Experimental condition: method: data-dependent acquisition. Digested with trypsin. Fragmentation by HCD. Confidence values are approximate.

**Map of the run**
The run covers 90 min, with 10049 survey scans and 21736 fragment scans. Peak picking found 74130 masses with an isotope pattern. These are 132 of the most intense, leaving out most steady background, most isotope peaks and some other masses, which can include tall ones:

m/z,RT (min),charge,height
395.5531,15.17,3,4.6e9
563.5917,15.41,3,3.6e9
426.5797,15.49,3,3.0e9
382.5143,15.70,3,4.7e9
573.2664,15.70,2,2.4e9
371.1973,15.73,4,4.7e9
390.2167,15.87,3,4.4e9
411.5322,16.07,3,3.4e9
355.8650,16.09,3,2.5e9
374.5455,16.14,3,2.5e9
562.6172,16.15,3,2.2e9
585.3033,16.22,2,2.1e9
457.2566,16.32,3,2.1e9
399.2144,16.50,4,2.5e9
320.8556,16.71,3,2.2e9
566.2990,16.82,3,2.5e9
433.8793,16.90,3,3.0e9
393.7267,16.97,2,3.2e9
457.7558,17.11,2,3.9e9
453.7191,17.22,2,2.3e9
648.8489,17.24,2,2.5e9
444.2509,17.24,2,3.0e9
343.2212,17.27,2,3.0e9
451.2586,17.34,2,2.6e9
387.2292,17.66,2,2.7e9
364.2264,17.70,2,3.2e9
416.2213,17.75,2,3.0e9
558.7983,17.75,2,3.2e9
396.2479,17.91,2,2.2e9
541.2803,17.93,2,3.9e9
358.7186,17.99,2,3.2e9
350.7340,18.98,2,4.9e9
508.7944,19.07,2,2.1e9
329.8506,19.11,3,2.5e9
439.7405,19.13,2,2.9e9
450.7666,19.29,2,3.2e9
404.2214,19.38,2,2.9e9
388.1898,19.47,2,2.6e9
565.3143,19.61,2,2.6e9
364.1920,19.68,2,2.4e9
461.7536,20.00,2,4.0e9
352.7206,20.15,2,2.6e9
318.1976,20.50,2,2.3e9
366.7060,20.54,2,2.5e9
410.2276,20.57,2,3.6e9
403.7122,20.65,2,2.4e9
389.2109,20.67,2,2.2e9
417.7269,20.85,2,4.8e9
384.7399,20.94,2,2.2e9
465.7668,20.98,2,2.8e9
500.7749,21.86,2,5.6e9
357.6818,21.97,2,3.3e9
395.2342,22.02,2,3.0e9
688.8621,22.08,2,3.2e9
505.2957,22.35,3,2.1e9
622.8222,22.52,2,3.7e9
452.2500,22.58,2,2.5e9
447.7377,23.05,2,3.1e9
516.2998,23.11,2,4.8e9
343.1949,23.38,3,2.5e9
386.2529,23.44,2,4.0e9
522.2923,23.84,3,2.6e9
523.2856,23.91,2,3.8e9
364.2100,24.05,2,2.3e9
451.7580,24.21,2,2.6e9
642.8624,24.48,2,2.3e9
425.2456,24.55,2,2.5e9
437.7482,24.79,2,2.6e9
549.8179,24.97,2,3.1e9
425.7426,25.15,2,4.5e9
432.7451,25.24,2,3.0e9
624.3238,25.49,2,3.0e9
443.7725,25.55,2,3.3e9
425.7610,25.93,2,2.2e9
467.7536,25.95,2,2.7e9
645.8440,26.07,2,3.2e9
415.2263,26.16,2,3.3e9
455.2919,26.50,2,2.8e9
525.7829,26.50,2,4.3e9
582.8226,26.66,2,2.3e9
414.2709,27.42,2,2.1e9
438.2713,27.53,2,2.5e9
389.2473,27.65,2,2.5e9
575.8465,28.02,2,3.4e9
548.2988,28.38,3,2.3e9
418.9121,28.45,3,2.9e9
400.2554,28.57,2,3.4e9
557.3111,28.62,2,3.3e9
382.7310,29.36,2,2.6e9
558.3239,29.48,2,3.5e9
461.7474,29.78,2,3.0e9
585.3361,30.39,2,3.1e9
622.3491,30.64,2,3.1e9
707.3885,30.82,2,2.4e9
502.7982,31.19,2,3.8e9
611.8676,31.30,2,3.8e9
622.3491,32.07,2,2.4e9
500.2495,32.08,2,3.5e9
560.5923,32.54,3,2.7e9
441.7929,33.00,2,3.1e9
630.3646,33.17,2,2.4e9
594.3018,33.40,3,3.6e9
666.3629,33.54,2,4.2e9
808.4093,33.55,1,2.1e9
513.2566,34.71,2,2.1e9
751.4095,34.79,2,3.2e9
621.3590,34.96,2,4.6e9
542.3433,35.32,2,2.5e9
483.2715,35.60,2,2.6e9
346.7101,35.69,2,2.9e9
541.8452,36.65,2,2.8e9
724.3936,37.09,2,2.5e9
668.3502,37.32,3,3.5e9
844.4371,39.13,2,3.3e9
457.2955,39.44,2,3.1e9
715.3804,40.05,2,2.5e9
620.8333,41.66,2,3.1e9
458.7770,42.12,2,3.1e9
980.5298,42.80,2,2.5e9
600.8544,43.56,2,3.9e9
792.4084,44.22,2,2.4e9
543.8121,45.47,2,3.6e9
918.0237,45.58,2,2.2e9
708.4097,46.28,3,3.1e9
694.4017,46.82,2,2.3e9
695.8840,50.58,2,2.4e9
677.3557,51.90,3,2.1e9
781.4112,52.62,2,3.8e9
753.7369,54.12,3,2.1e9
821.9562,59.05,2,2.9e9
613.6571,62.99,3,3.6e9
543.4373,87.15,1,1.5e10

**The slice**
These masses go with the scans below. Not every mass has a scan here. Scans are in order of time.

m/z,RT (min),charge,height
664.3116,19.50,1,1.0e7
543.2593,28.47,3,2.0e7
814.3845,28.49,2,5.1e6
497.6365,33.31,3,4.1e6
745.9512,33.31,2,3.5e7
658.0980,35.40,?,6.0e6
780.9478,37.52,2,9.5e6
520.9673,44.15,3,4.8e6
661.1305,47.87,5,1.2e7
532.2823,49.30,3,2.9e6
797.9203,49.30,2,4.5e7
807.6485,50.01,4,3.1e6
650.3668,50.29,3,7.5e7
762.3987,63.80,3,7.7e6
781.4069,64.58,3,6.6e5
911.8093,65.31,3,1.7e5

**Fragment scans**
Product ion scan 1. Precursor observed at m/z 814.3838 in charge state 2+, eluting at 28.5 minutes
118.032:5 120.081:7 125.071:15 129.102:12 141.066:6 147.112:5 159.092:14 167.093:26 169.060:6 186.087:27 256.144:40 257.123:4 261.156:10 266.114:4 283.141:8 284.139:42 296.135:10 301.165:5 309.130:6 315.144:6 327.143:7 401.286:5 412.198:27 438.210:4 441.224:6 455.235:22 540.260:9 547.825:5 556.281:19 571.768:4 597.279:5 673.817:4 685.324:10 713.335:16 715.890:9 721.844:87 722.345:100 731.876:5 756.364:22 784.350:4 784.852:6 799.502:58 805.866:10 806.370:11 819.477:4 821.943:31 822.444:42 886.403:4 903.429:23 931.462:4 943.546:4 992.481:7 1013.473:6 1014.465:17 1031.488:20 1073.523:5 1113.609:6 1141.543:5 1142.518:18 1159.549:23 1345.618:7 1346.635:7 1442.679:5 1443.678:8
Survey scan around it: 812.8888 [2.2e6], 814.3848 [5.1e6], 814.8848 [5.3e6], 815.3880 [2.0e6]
Interpretation: ANPWQQFAETH(cam)NK [highly likely, 90%]
Ions assigned:
imm. F	120.08
y_1-H2O	129.10
y_1	147.11
imm. W	159.09
b_2-NH3	169.06
b_2	186.09
int PW-CO	256.14
int QQ	257.12
y_2	261.16
b_3-NH3	266.11
b_3	283.14
int PW	284.14
int TH(cam)	296.14
int H(cam)N	309.13
int WQ	315.14
int PWQ	412.20
y_3-NH3	438.21
y_3	455.24
int PWQQ	540.26
y_4	556.28
y_9-NH3²⁺	571.77
b_5	597.28
y_5	685.32
y_11-NH3²⁺	713.34
y_11²⁺	721.84
y_11²⁺ isotope	722.35
y_6	756.36
precursor-NH3²⁺	805.87
precursor-NH3²⁺ isotope	806.37
y_7-NH3	886.40
y_7	903.43
y_8-H2O	1013.47
y_8-NH3	1014.47
y_8	1031.49
y_9-H2O	1141.54
y_9-NH3	1142.52
y_9	1159.55
y_10	1345.62
y_11	1442.68
y_11 isotope	1443.68

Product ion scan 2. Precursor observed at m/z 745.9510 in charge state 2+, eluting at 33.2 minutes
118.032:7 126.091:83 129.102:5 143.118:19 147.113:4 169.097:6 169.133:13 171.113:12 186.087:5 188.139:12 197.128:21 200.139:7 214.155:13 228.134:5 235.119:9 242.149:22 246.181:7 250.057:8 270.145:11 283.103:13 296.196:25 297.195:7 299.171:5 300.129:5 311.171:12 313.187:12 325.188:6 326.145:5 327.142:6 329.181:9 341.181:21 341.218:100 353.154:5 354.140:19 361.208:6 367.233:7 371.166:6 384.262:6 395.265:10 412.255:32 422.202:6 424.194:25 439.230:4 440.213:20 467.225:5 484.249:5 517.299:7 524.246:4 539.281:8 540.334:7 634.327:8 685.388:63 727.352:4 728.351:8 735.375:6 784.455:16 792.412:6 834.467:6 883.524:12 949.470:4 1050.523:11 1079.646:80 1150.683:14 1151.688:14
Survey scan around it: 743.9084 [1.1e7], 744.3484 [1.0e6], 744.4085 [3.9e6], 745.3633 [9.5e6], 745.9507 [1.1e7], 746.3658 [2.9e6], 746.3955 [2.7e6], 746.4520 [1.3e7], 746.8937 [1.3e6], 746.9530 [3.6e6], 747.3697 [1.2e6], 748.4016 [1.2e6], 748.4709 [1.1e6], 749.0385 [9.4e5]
Interpretation: VAK(ac)APVVVPAGVDVK [highly likely, 90%]
Ions assigned:
imm. K(ac)-NH3	126.09
y_1-H2O	129.10
a_2	143.12
y_1	147.11
int AP	169.10
int PV-CO	169.13
b_2	171.11
int PV	197.13
int AK(ac)-CO	214.16
int AGV	228.13
int AK(ac)	242.15
y_2	246.18
int PVV	296.20
int AK(ac)A	313.19
int VPAG	325.19
b_3	341.22
y_3	361.21
int APVV	367.23
a_4	384.26
int PVVV	395.27
b_4	412.26
int PAGVD	440.21
y_5	517.30
int PAGVDV	539.28
y_7	685.39
y_8	784.46
y_9	883.52
y_11	1079.65
y_12	1150.68
y_12 isotope	1151.69

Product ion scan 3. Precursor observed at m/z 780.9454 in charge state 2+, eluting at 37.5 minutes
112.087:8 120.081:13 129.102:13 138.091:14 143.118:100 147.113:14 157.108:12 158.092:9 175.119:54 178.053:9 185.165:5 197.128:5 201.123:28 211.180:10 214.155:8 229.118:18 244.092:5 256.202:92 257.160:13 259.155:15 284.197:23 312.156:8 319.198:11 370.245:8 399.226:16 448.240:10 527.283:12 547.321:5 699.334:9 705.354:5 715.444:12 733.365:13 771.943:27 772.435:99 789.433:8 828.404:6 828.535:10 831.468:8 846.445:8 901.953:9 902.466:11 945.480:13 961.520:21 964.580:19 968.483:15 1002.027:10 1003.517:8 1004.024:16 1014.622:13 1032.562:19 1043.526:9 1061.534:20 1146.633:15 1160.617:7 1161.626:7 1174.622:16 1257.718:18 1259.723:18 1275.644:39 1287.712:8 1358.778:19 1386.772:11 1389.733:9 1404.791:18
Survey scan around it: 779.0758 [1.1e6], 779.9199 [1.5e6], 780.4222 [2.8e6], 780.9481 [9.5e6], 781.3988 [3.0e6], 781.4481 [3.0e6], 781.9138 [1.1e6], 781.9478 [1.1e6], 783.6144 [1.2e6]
Interpretation: RFGGESVLAGSIIVR [almost certain, 99%]
Ions assigned:
imm. R-NH3	112.09
imm. F	120.08
y_1-H2O	157.11
y_1-NH3	158.09
y_1	175.12
int GGE	244.09
y_2-NH3	257.16
int VLA	284.20
y_3-NH3	370.25
y_7	715.44
b_7	733.37
precursor-H2O²⁺	771.94
precursor-NH3²⁺	772.44
y_8	828.54
b_8	846.45
y_10	1014.62
b_11-H2O	1043.53
b_11	1061.53
a_12	1146.63
b_12	1174.62
y_13	1257.72
b_13	1287.71
a_14	1358.78
b_14	1386.77
y_14	1404.79

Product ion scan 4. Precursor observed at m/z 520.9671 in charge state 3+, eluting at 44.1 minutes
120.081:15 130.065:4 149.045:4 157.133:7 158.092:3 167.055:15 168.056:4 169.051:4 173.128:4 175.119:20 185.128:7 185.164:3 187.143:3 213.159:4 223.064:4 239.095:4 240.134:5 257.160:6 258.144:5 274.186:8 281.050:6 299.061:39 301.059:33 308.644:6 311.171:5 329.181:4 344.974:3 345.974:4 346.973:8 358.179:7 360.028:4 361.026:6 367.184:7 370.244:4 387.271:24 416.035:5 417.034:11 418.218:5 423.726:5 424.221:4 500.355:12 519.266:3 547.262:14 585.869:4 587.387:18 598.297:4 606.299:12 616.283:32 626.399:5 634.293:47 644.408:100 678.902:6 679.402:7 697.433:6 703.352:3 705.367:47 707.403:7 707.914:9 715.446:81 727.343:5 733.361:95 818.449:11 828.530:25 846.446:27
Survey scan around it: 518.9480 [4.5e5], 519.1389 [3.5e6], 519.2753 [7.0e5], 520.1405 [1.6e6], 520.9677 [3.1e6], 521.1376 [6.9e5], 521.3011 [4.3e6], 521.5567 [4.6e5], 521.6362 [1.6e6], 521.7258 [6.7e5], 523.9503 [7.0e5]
Same neutral mass as scan 3, in a different charge state, but 7 min later. The peaks in common include that scan's b_7, b_8, y_1, y_7 and y_8.
Interpretation: RFGGESVLAGSIIVR [almost certain, 99%]
Ions assigned:
imm. F	120.08
int LA-CO	157.13
y_1-NH3	158.09
y_1	175.12
int LA	185.13
int VL-CO	185.16
int VL	213.16
int GSI-H2O	240.13
y_2-NH3	257.16
int GSI	258.14
y_2	274.19
b_6-H2O²⁺	308.64
int LAGS	329.18
b_7-H2O²⁺	358.18
b_7²⁺	367.18
y_3-NH3	370.24
y_3	387.27
b_4	418.22
b_8²⁺	423.73
y_4	500.36
a_5	519.27
b_5	547.26
y_5	587.39
a_6	606.30
b_6-H2O	616.28
y_6-H2O	626.40
b_6	634.29
y_6	644.41
y_7-H2O	697.43
a_7	705.37
y_7	715.45
b_7	733.36
a_8	818.45
y_8	828.53
b_8	846.45

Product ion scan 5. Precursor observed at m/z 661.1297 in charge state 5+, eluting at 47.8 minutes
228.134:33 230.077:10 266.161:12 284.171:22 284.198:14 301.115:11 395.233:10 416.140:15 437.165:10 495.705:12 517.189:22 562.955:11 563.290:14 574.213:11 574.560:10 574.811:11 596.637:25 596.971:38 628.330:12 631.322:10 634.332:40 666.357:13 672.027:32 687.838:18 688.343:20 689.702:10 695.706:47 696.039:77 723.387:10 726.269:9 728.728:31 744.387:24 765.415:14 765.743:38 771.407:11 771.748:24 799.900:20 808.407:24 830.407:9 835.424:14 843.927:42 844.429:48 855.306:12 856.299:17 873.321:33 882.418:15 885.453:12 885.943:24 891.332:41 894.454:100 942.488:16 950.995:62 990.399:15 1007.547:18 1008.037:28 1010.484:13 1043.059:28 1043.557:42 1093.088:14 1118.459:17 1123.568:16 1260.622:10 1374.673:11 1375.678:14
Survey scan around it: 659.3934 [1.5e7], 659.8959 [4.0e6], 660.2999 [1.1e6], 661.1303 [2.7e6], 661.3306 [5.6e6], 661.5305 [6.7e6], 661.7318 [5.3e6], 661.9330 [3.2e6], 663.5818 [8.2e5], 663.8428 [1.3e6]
Interpretation: DANDTGSTEVQVALLTAQINHLQGH(cam)FAEHK [about even, 45%]; DANDTGSTEVQVALLTAQINHLQGHFAE(cam)HK [less likely, 25%]
These differ only in where the modification sits.
Ions assigned, taking the likeliest candidate:
int VQ	228.13
int ND	230.08
y_2-H2O	266.16
y_2	284.17
int VAL	284.20
b_3	301.12
b_4	416.14
b_5	517.19
y_14³⁺	562.96
y_14³⁺ isotope	563.29
b_6	574.21
y_15³⁺	596.64
y_15³⁺ isotope	596.97
y_5	631.32
y_16³⁺	634.33
y_17³⁺	672.03
y_11²⁺	687.84
y_11²⁺ isotope	688.34
y_18³⁺	695.71
y_18³⁺ isotope	696.04
y_19³⁺	728.73
y_12²⁺	744.39
y_20³⁺	771.41
y_20³⁺ isotope	771.75
y_13-NH3²⁺	799.90
y_13²⁺	808.41
y_14-NH3²⁺	835.42
y_14²⁺	843.93
y_14²⁺ isotope	844.43
b_9-H2O	873.32
y_7	882.42
y_15-H2O²⁺	885.45
y_15-NH3²⁺	885.94
b_9	891.33
y_15²⁺	894.45
y_16-NH3²⁺	942.49
y_16²⁺	951.00
b_10	990.40
y_17²⁺	1007.55
y_8	1010.48
y_18²⁺	1043.06
y_18²⁺ isotope	1043.56
b_11	1118.46
y_9	1123.57
y_10	1260.62
y_11	1374.67
y_11 isotope	1375.68

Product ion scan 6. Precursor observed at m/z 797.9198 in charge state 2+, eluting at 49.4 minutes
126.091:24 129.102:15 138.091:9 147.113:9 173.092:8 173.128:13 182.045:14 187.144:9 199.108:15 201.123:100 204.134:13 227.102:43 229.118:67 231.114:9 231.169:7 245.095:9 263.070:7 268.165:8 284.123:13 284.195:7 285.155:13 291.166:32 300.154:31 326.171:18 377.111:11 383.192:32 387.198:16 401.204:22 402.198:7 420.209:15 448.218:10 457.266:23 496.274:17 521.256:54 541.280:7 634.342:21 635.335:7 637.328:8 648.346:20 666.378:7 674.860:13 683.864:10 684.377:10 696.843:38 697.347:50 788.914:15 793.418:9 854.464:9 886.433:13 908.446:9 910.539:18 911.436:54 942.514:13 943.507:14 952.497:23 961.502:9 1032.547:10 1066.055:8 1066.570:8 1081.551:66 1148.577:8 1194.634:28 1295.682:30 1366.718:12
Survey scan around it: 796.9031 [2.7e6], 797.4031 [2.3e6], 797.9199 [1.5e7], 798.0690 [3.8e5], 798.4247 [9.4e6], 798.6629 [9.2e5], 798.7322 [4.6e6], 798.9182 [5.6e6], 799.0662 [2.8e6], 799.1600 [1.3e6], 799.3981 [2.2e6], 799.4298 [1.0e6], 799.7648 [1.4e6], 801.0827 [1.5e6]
Interpretation: DIATLK(ac)NYITESGK [highly likely, 90%]
Ions assigned:
imm. K(ac)-NH3	126.09
y_1-H2O	129.10
y_1	147.11
int AT	173.09
a_2	201.12
y_2	204.13
b_2	229.12
int LK(ac)	284.20
int K(ac)N	285.16
y_3	291.17
b_3	300.15
b_4-H2O	383.19
b_4	401.20
y_4-H2O	402.20
y_4	420.21
int K(ac)NY	448.22
b_5-H2O	496.27
y_5	521.26
y_9²⁺	541.28
y_6	634.34
y_11²⁺	648.35
b_6-H2O	666.38
y_12-H2O²⁺	674.86
y_12²⁺	683.86
precursor-H2O²⁺	788.91
b_8	961.50
y_9	1081.55
y_10	1194.63
y_11	1295.68
y_12	1366.72

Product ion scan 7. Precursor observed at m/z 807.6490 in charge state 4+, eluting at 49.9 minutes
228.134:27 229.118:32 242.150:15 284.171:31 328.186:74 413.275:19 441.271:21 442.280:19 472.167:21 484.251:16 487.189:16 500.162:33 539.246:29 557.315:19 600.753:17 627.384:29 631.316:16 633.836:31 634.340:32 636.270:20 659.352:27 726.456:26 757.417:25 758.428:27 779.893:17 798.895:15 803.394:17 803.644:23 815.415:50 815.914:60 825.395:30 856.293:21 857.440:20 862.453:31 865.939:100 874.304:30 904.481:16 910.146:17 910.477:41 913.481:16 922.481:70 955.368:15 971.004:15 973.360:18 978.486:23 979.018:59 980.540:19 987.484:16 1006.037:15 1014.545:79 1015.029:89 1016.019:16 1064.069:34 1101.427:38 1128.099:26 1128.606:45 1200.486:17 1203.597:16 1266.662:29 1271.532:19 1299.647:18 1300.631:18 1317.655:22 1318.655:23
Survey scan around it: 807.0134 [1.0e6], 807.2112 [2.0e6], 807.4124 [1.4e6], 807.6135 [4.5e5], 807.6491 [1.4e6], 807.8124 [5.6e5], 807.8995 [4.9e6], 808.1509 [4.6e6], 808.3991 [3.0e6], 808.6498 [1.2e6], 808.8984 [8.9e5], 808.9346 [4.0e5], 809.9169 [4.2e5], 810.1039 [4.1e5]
Interpretation: DAN(-nh3)DTGSTEVQVALLTAQINHLQGHFAEHK [more likely than not, 65%]
Ions assigned:
int VQ	228.13
int EV	229.12
int QI	242.15
y_2	284.17
a_5	472.17
y_4	484.25
b_5	500.16
y_5	631.32
y_13²⁺	779.89
precursor-NH3⁴⁺	803.39
precursor-NH3⁴⁺ isotope	803.64
y_14²⁺	815.42
y_14²⁺ isotope	815.91
y_7	825.40
b_9-H2O	856.29
y_15²⁺	865.94
b_9	874.30
y_25³⁺	910.15
y_25³⁺ isotope	910.48
y_16-H2O²⁺	913.48
y_16²⁺	922.48
b_10-H2O	955.37
b_10	973.36
y_17²⁺	979.02
y_18-NH3²⁺	1006.04
y_18²⁺	1014.55
y_19²⁺	1064.07
b_11	1101.43
y_20²⁺	1128.10
y_20²⁺ isotope	1128.61
b_12	1200.49
y_10	1203.60
b_13	1271.53
y_11-H2O	1299.65
y_11-NH3	1300.63
y_11	1317.66
y_11 isotope	1318.66

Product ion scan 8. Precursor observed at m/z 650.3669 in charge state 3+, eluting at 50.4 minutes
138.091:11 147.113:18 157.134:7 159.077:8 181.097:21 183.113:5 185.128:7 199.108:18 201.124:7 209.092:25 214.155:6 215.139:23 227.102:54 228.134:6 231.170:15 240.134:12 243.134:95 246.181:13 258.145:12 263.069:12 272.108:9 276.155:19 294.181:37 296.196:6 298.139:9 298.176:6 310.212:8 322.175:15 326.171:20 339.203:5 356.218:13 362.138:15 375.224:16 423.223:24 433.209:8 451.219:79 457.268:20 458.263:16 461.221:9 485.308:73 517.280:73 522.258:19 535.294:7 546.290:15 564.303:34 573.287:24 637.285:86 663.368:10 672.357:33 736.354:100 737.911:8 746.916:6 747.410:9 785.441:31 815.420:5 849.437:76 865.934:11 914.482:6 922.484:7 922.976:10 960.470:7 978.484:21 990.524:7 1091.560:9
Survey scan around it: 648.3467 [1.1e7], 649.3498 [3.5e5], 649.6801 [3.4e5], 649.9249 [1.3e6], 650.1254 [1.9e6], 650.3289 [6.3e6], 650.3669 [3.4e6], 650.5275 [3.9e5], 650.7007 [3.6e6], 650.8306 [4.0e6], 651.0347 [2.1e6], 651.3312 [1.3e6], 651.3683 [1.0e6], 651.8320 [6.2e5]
Interpretation: not identified

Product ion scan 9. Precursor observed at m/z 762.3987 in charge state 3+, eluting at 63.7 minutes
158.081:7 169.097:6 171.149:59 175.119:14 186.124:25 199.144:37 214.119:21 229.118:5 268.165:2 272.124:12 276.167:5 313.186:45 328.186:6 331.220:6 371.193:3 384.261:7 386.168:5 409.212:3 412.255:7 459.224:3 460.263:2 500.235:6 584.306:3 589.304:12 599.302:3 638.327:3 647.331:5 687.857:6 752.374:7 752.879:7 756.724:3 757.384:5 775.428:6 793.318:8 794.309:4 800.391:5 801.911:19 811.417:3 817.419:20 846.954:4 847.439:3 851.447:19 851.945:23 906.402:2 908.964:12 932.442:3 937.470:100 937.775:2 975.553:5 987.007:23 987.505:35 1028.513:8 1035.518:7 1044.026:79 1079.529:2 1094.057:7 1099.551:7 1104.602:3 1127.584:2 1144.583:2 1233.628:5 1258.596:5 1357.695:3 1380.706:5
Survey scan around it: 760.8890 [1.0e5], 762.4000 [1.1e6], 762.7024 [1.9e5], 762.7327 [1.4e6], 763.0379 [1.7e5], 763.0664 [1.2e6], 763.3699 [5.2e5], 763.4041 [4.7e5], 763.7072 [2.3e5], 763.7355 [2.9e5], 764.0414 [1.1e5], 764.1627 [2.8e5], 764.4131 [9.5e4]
Interpretation: VVNVGDVVEVMVLDIDEERR [almost certain, 99%]
Ions assigned:
a_2	171.15
y_1	175.12
int VN-CO	186.12
b_2	199.14
int VN	214.12
int VE	229.12
int VGD	272.12
b_3	313.19
int VVE	328.19
y_2	331.22
int VGDV	371.19
a_4	384.26
int NVGD	386.17
y_6²⁺	409.21
b_4	412.26
int VEVM	459.22
y_3	460.26
b_6	584.31
y_4	589.30
y_10²⁺	638.33
y_11²⁺	687.86
y_12²⁺	752.37
y_12²⁺ isotope	752.88
precursor-NH3³⁺	756.72
y_6-NH3	800.39
y_13²⁺	801.91
y_6	817.42
y_14²⁺	851.45
y_14²⁺ isotope	851.95
y_15²⁺	908.96
y_7	932.44
y_16²⁺	937.47
y_17²⁺	987.01
y_17²⁺ isotope	987.51
y_18-NH3²⁺	1035.52
y_18²⁺	1044.03

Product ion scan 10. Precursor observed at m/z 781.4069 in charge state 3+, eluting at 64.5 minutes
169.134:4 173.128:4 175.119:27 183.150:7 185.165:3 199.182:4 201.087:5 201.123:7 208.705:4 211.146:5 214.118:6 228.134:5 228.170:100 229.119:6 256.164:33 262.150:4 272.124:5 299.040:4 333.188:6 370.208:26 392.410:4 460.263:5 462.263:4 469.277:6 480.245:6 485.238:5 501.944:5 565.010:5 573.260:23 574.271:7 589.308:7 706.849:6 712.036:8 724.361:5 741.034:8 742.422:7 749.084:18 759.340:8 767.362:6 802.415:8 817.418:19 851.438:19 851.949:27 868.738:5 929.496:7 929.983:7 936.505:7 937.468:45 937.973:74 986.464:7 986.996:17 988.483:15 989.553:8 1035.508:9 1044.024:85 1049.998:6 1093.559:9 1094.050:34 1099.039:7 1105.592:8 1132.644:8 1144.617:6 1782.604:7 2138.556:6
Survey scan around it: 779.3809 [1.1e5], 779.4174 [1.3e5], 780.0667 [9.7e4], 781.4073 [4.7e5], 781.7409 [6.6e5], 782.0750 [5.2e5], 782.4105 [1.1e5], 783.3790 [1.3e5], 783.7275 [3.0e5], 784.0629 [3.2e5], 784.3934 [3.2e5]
Relative to scan 9, this peptide measures about 57.02 Da heavier. The peaks in common include scan 9's y_1, y_3, y_4, y_6, y_14²⁺, y_16²⁺, y_17²⁺ and y_18²⁺. Shifted by that mass: scan 9's b_2 to 256.16, b_3 to 370.21, b_4 to 469.28.
Interpretation: (cam)-VVNVGDVVEVMVLDIDEERR [highly likely, 85%]
Ions assigned:
y_1	175.12
int VE-CO	201.12
int VN	214.12
a_2	228.17
int VE	229.12
b_2	256.16
int VGD	272.12
b_3	370.21
y_3	460.26
b_4	469.28
y_4	589.31
y_6	817.42
y_14²⁺	851.44
y_16²⁺	937.47
y_16²⁺ isotope	937.97
y_17²⁺	987.00
y_18-NH3²⁺	1035.51
y_18²⁺	1044.02
y_19²⁺	1093.56

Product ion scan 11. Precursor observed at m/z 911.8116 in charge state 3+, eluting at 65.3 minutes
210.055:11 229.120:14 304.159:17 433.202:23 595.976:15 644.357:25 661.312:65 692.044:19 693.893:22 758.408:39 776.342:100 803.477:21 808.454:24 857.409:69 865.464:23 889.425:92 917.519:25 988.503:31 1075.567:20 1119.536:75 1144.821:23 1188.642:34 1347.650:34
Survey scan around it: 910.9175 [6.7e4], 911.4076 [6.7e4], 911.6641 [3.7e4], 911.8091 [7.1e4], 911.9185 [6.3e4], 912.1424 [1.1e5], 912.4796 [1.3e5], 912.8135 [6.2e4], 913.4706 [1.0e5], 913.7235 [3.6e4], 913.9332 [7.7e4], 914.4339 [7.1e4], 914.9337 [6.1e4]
Interpretation: IHPSK(ac)VVNVGDVVEVMVLDIDEER [more likely than not, 65%]; (ac)-IHPSKVVNVGDVVEVMVLDIDEER [less likely, 30%]
These differ only in where the modification sits.
Ions assigned, taking the likeliest candidate:
int VE	229.12
y_2	304.16
y_3	433.20
b_12²⁺	644.36
y_5	661.31
b_13²⁺	693.89
b_14²⁺	758.41
y_6	776.34
b_7	803.48
y_7	889.43
b_8	917.52
y_8	988.50
y_9	1119.54
b_11	1188.64
y_11	1347.65

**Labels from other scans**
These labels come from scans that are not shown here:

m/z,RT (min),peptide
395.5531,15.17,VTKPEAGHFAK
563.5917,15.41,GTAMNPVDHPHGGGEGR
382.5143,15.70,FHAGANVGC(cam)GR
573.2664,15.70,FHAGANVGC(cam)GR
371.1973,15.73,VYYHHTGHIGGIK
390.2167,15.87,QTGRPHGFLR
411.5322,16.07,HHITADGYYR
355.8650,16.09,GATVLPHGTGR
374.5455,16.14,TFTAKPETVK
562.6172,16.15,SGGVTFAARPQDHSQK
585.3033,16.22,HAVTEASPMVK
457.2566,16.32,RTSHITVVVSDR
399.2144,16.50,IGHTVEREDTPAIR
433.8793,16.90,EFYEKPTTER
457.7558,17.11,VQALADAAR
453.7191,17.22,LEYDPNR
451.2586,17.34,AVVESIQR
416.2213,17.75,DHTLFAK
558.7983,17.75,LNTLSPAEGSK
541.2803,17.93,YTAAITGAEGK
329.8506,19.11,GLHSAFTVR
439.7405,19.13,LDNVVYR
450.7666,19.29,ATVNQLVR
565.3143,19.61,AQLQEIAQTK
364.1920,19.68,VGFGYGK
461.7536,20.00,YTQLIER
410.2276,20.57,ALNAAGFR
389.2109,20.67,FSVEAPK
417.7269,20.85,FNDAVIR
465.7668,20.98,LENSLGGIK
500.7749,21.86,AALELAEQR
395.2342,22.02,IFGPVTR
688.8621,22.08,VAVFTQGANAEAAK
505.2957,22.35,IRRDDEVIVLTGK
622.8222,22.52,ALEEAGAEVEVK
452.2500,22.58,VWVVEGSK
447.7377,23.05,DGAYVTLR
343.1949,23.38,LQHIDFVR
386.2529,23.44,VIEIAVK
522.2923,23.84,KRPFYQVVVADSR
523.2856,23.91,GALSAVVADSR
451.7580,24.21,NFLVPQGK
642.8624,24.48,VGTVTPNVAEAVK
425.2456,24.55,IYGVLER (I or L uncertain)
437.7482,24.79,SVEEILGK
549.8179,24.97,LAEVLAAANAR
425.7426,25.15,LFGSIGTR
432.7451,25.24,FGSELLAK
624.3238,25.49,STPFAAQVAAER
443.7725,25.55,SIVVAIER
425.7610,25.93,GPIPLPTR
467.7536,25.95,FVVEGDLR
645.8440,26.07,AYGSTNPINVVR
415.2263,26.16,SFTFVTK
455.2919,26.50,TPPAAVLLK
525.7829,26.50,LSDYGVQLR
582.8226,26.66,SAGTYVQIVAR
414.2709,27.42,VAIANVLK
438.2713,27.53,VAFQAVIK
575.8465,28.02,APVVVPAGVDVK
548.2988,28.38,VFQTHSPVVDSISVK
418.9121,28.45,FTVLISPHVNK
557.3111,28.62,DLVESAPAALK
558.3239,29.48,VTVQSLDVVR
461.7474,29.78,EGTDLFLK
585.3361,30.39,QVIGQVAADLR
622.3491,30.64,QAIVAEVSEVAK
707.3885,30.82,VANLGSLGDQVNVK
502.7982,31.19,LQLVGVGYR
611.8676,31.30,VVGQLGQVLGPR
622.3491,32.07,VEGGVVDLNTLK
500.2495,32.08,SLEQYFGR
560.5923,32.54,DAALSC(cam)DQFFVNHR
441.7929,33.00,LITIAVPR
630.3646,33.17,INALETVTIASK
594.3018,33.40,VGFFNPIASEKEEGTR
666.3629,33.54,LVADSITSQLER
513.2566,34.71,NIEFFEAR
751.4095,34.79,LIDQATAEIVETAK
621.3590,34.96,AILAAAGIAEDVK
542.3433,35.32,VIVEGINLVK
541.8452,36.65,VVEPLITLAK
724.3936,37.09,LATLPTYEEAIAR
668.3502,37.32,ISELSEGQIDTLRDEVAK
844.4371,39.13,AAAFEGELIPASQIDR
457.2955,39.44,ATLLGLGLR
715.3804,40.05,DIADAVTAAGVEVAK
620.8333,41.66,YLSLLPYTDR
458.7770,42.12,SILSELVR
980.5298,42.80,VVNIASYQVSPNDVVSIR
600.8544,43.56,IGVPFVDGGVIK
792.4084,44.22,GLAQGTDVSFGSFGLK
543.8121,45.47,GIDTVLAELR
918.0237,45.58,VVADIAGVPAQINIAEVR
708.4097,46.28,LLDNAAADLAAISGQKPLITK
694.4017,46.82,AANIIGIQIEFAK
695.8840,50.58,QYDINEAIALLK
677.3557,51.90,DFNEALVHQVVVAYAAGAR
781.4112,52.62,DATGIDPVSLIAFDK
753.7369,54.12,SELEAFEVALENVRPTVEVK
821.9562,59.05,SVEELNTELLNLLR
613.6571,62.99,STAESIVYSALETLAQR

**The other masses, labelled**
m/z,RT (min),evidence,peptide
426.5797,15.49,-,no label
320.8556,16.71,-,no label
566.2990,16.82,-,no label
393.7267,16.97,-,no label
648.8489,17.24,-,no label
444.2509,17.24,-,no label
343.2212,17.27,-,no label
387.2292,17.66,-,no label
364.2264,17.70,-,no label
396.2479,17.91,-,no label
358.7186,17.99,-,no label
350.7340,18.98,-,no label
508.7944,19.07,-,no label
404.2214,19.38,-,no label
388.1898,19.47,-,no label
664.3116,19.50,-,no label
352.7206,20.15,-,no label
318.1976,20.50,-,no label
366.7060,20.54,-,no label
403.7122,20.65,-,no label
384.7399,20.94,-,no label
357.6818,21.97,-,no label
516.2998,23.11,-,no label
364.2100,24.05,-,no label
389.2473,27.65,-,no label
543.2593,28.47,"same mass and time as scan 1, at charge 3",ANPWQQFAETH(cam)NK
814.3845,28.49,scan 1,ANPWQQFAETH(cam)NK
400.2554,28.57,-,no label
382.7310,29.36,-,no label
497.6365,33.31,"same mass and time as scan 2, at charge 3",VAK(ac)APVVVPAGVDVK
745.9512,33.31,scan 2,VAK(ac)APVVVPAGVDVK
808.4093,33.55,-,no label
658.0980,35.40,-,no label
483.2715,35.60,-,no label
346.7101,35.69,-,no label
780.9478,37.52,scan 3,RFGGESVLAGSIIVR
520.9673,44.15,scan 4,RFGGESVLAGSIIVR
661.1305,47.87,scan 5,DANDTGSTEVQVALLTAQINHLQGH(cam)FAEHK (only a guess)
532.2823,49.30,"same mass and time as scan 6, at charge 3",DIATLK(ac)NYITESGK
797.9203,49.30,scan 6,DIATLK(ac)NYITESGK
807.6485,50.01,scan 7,DAN(-nh3)DTGSTEVQVALLTAQINHLQGHFAEHK (uncertain)
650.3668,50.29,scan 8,no label
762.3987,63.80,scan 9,VVNVGDVVEVMVLDIDEERR
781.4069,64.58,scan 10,(cam)-VVNVGDVVEVMVLDIDEERR
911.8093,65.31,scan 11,IHPSK(ac)VVNVGDVVEVMVLDIDEER (site uncertain)
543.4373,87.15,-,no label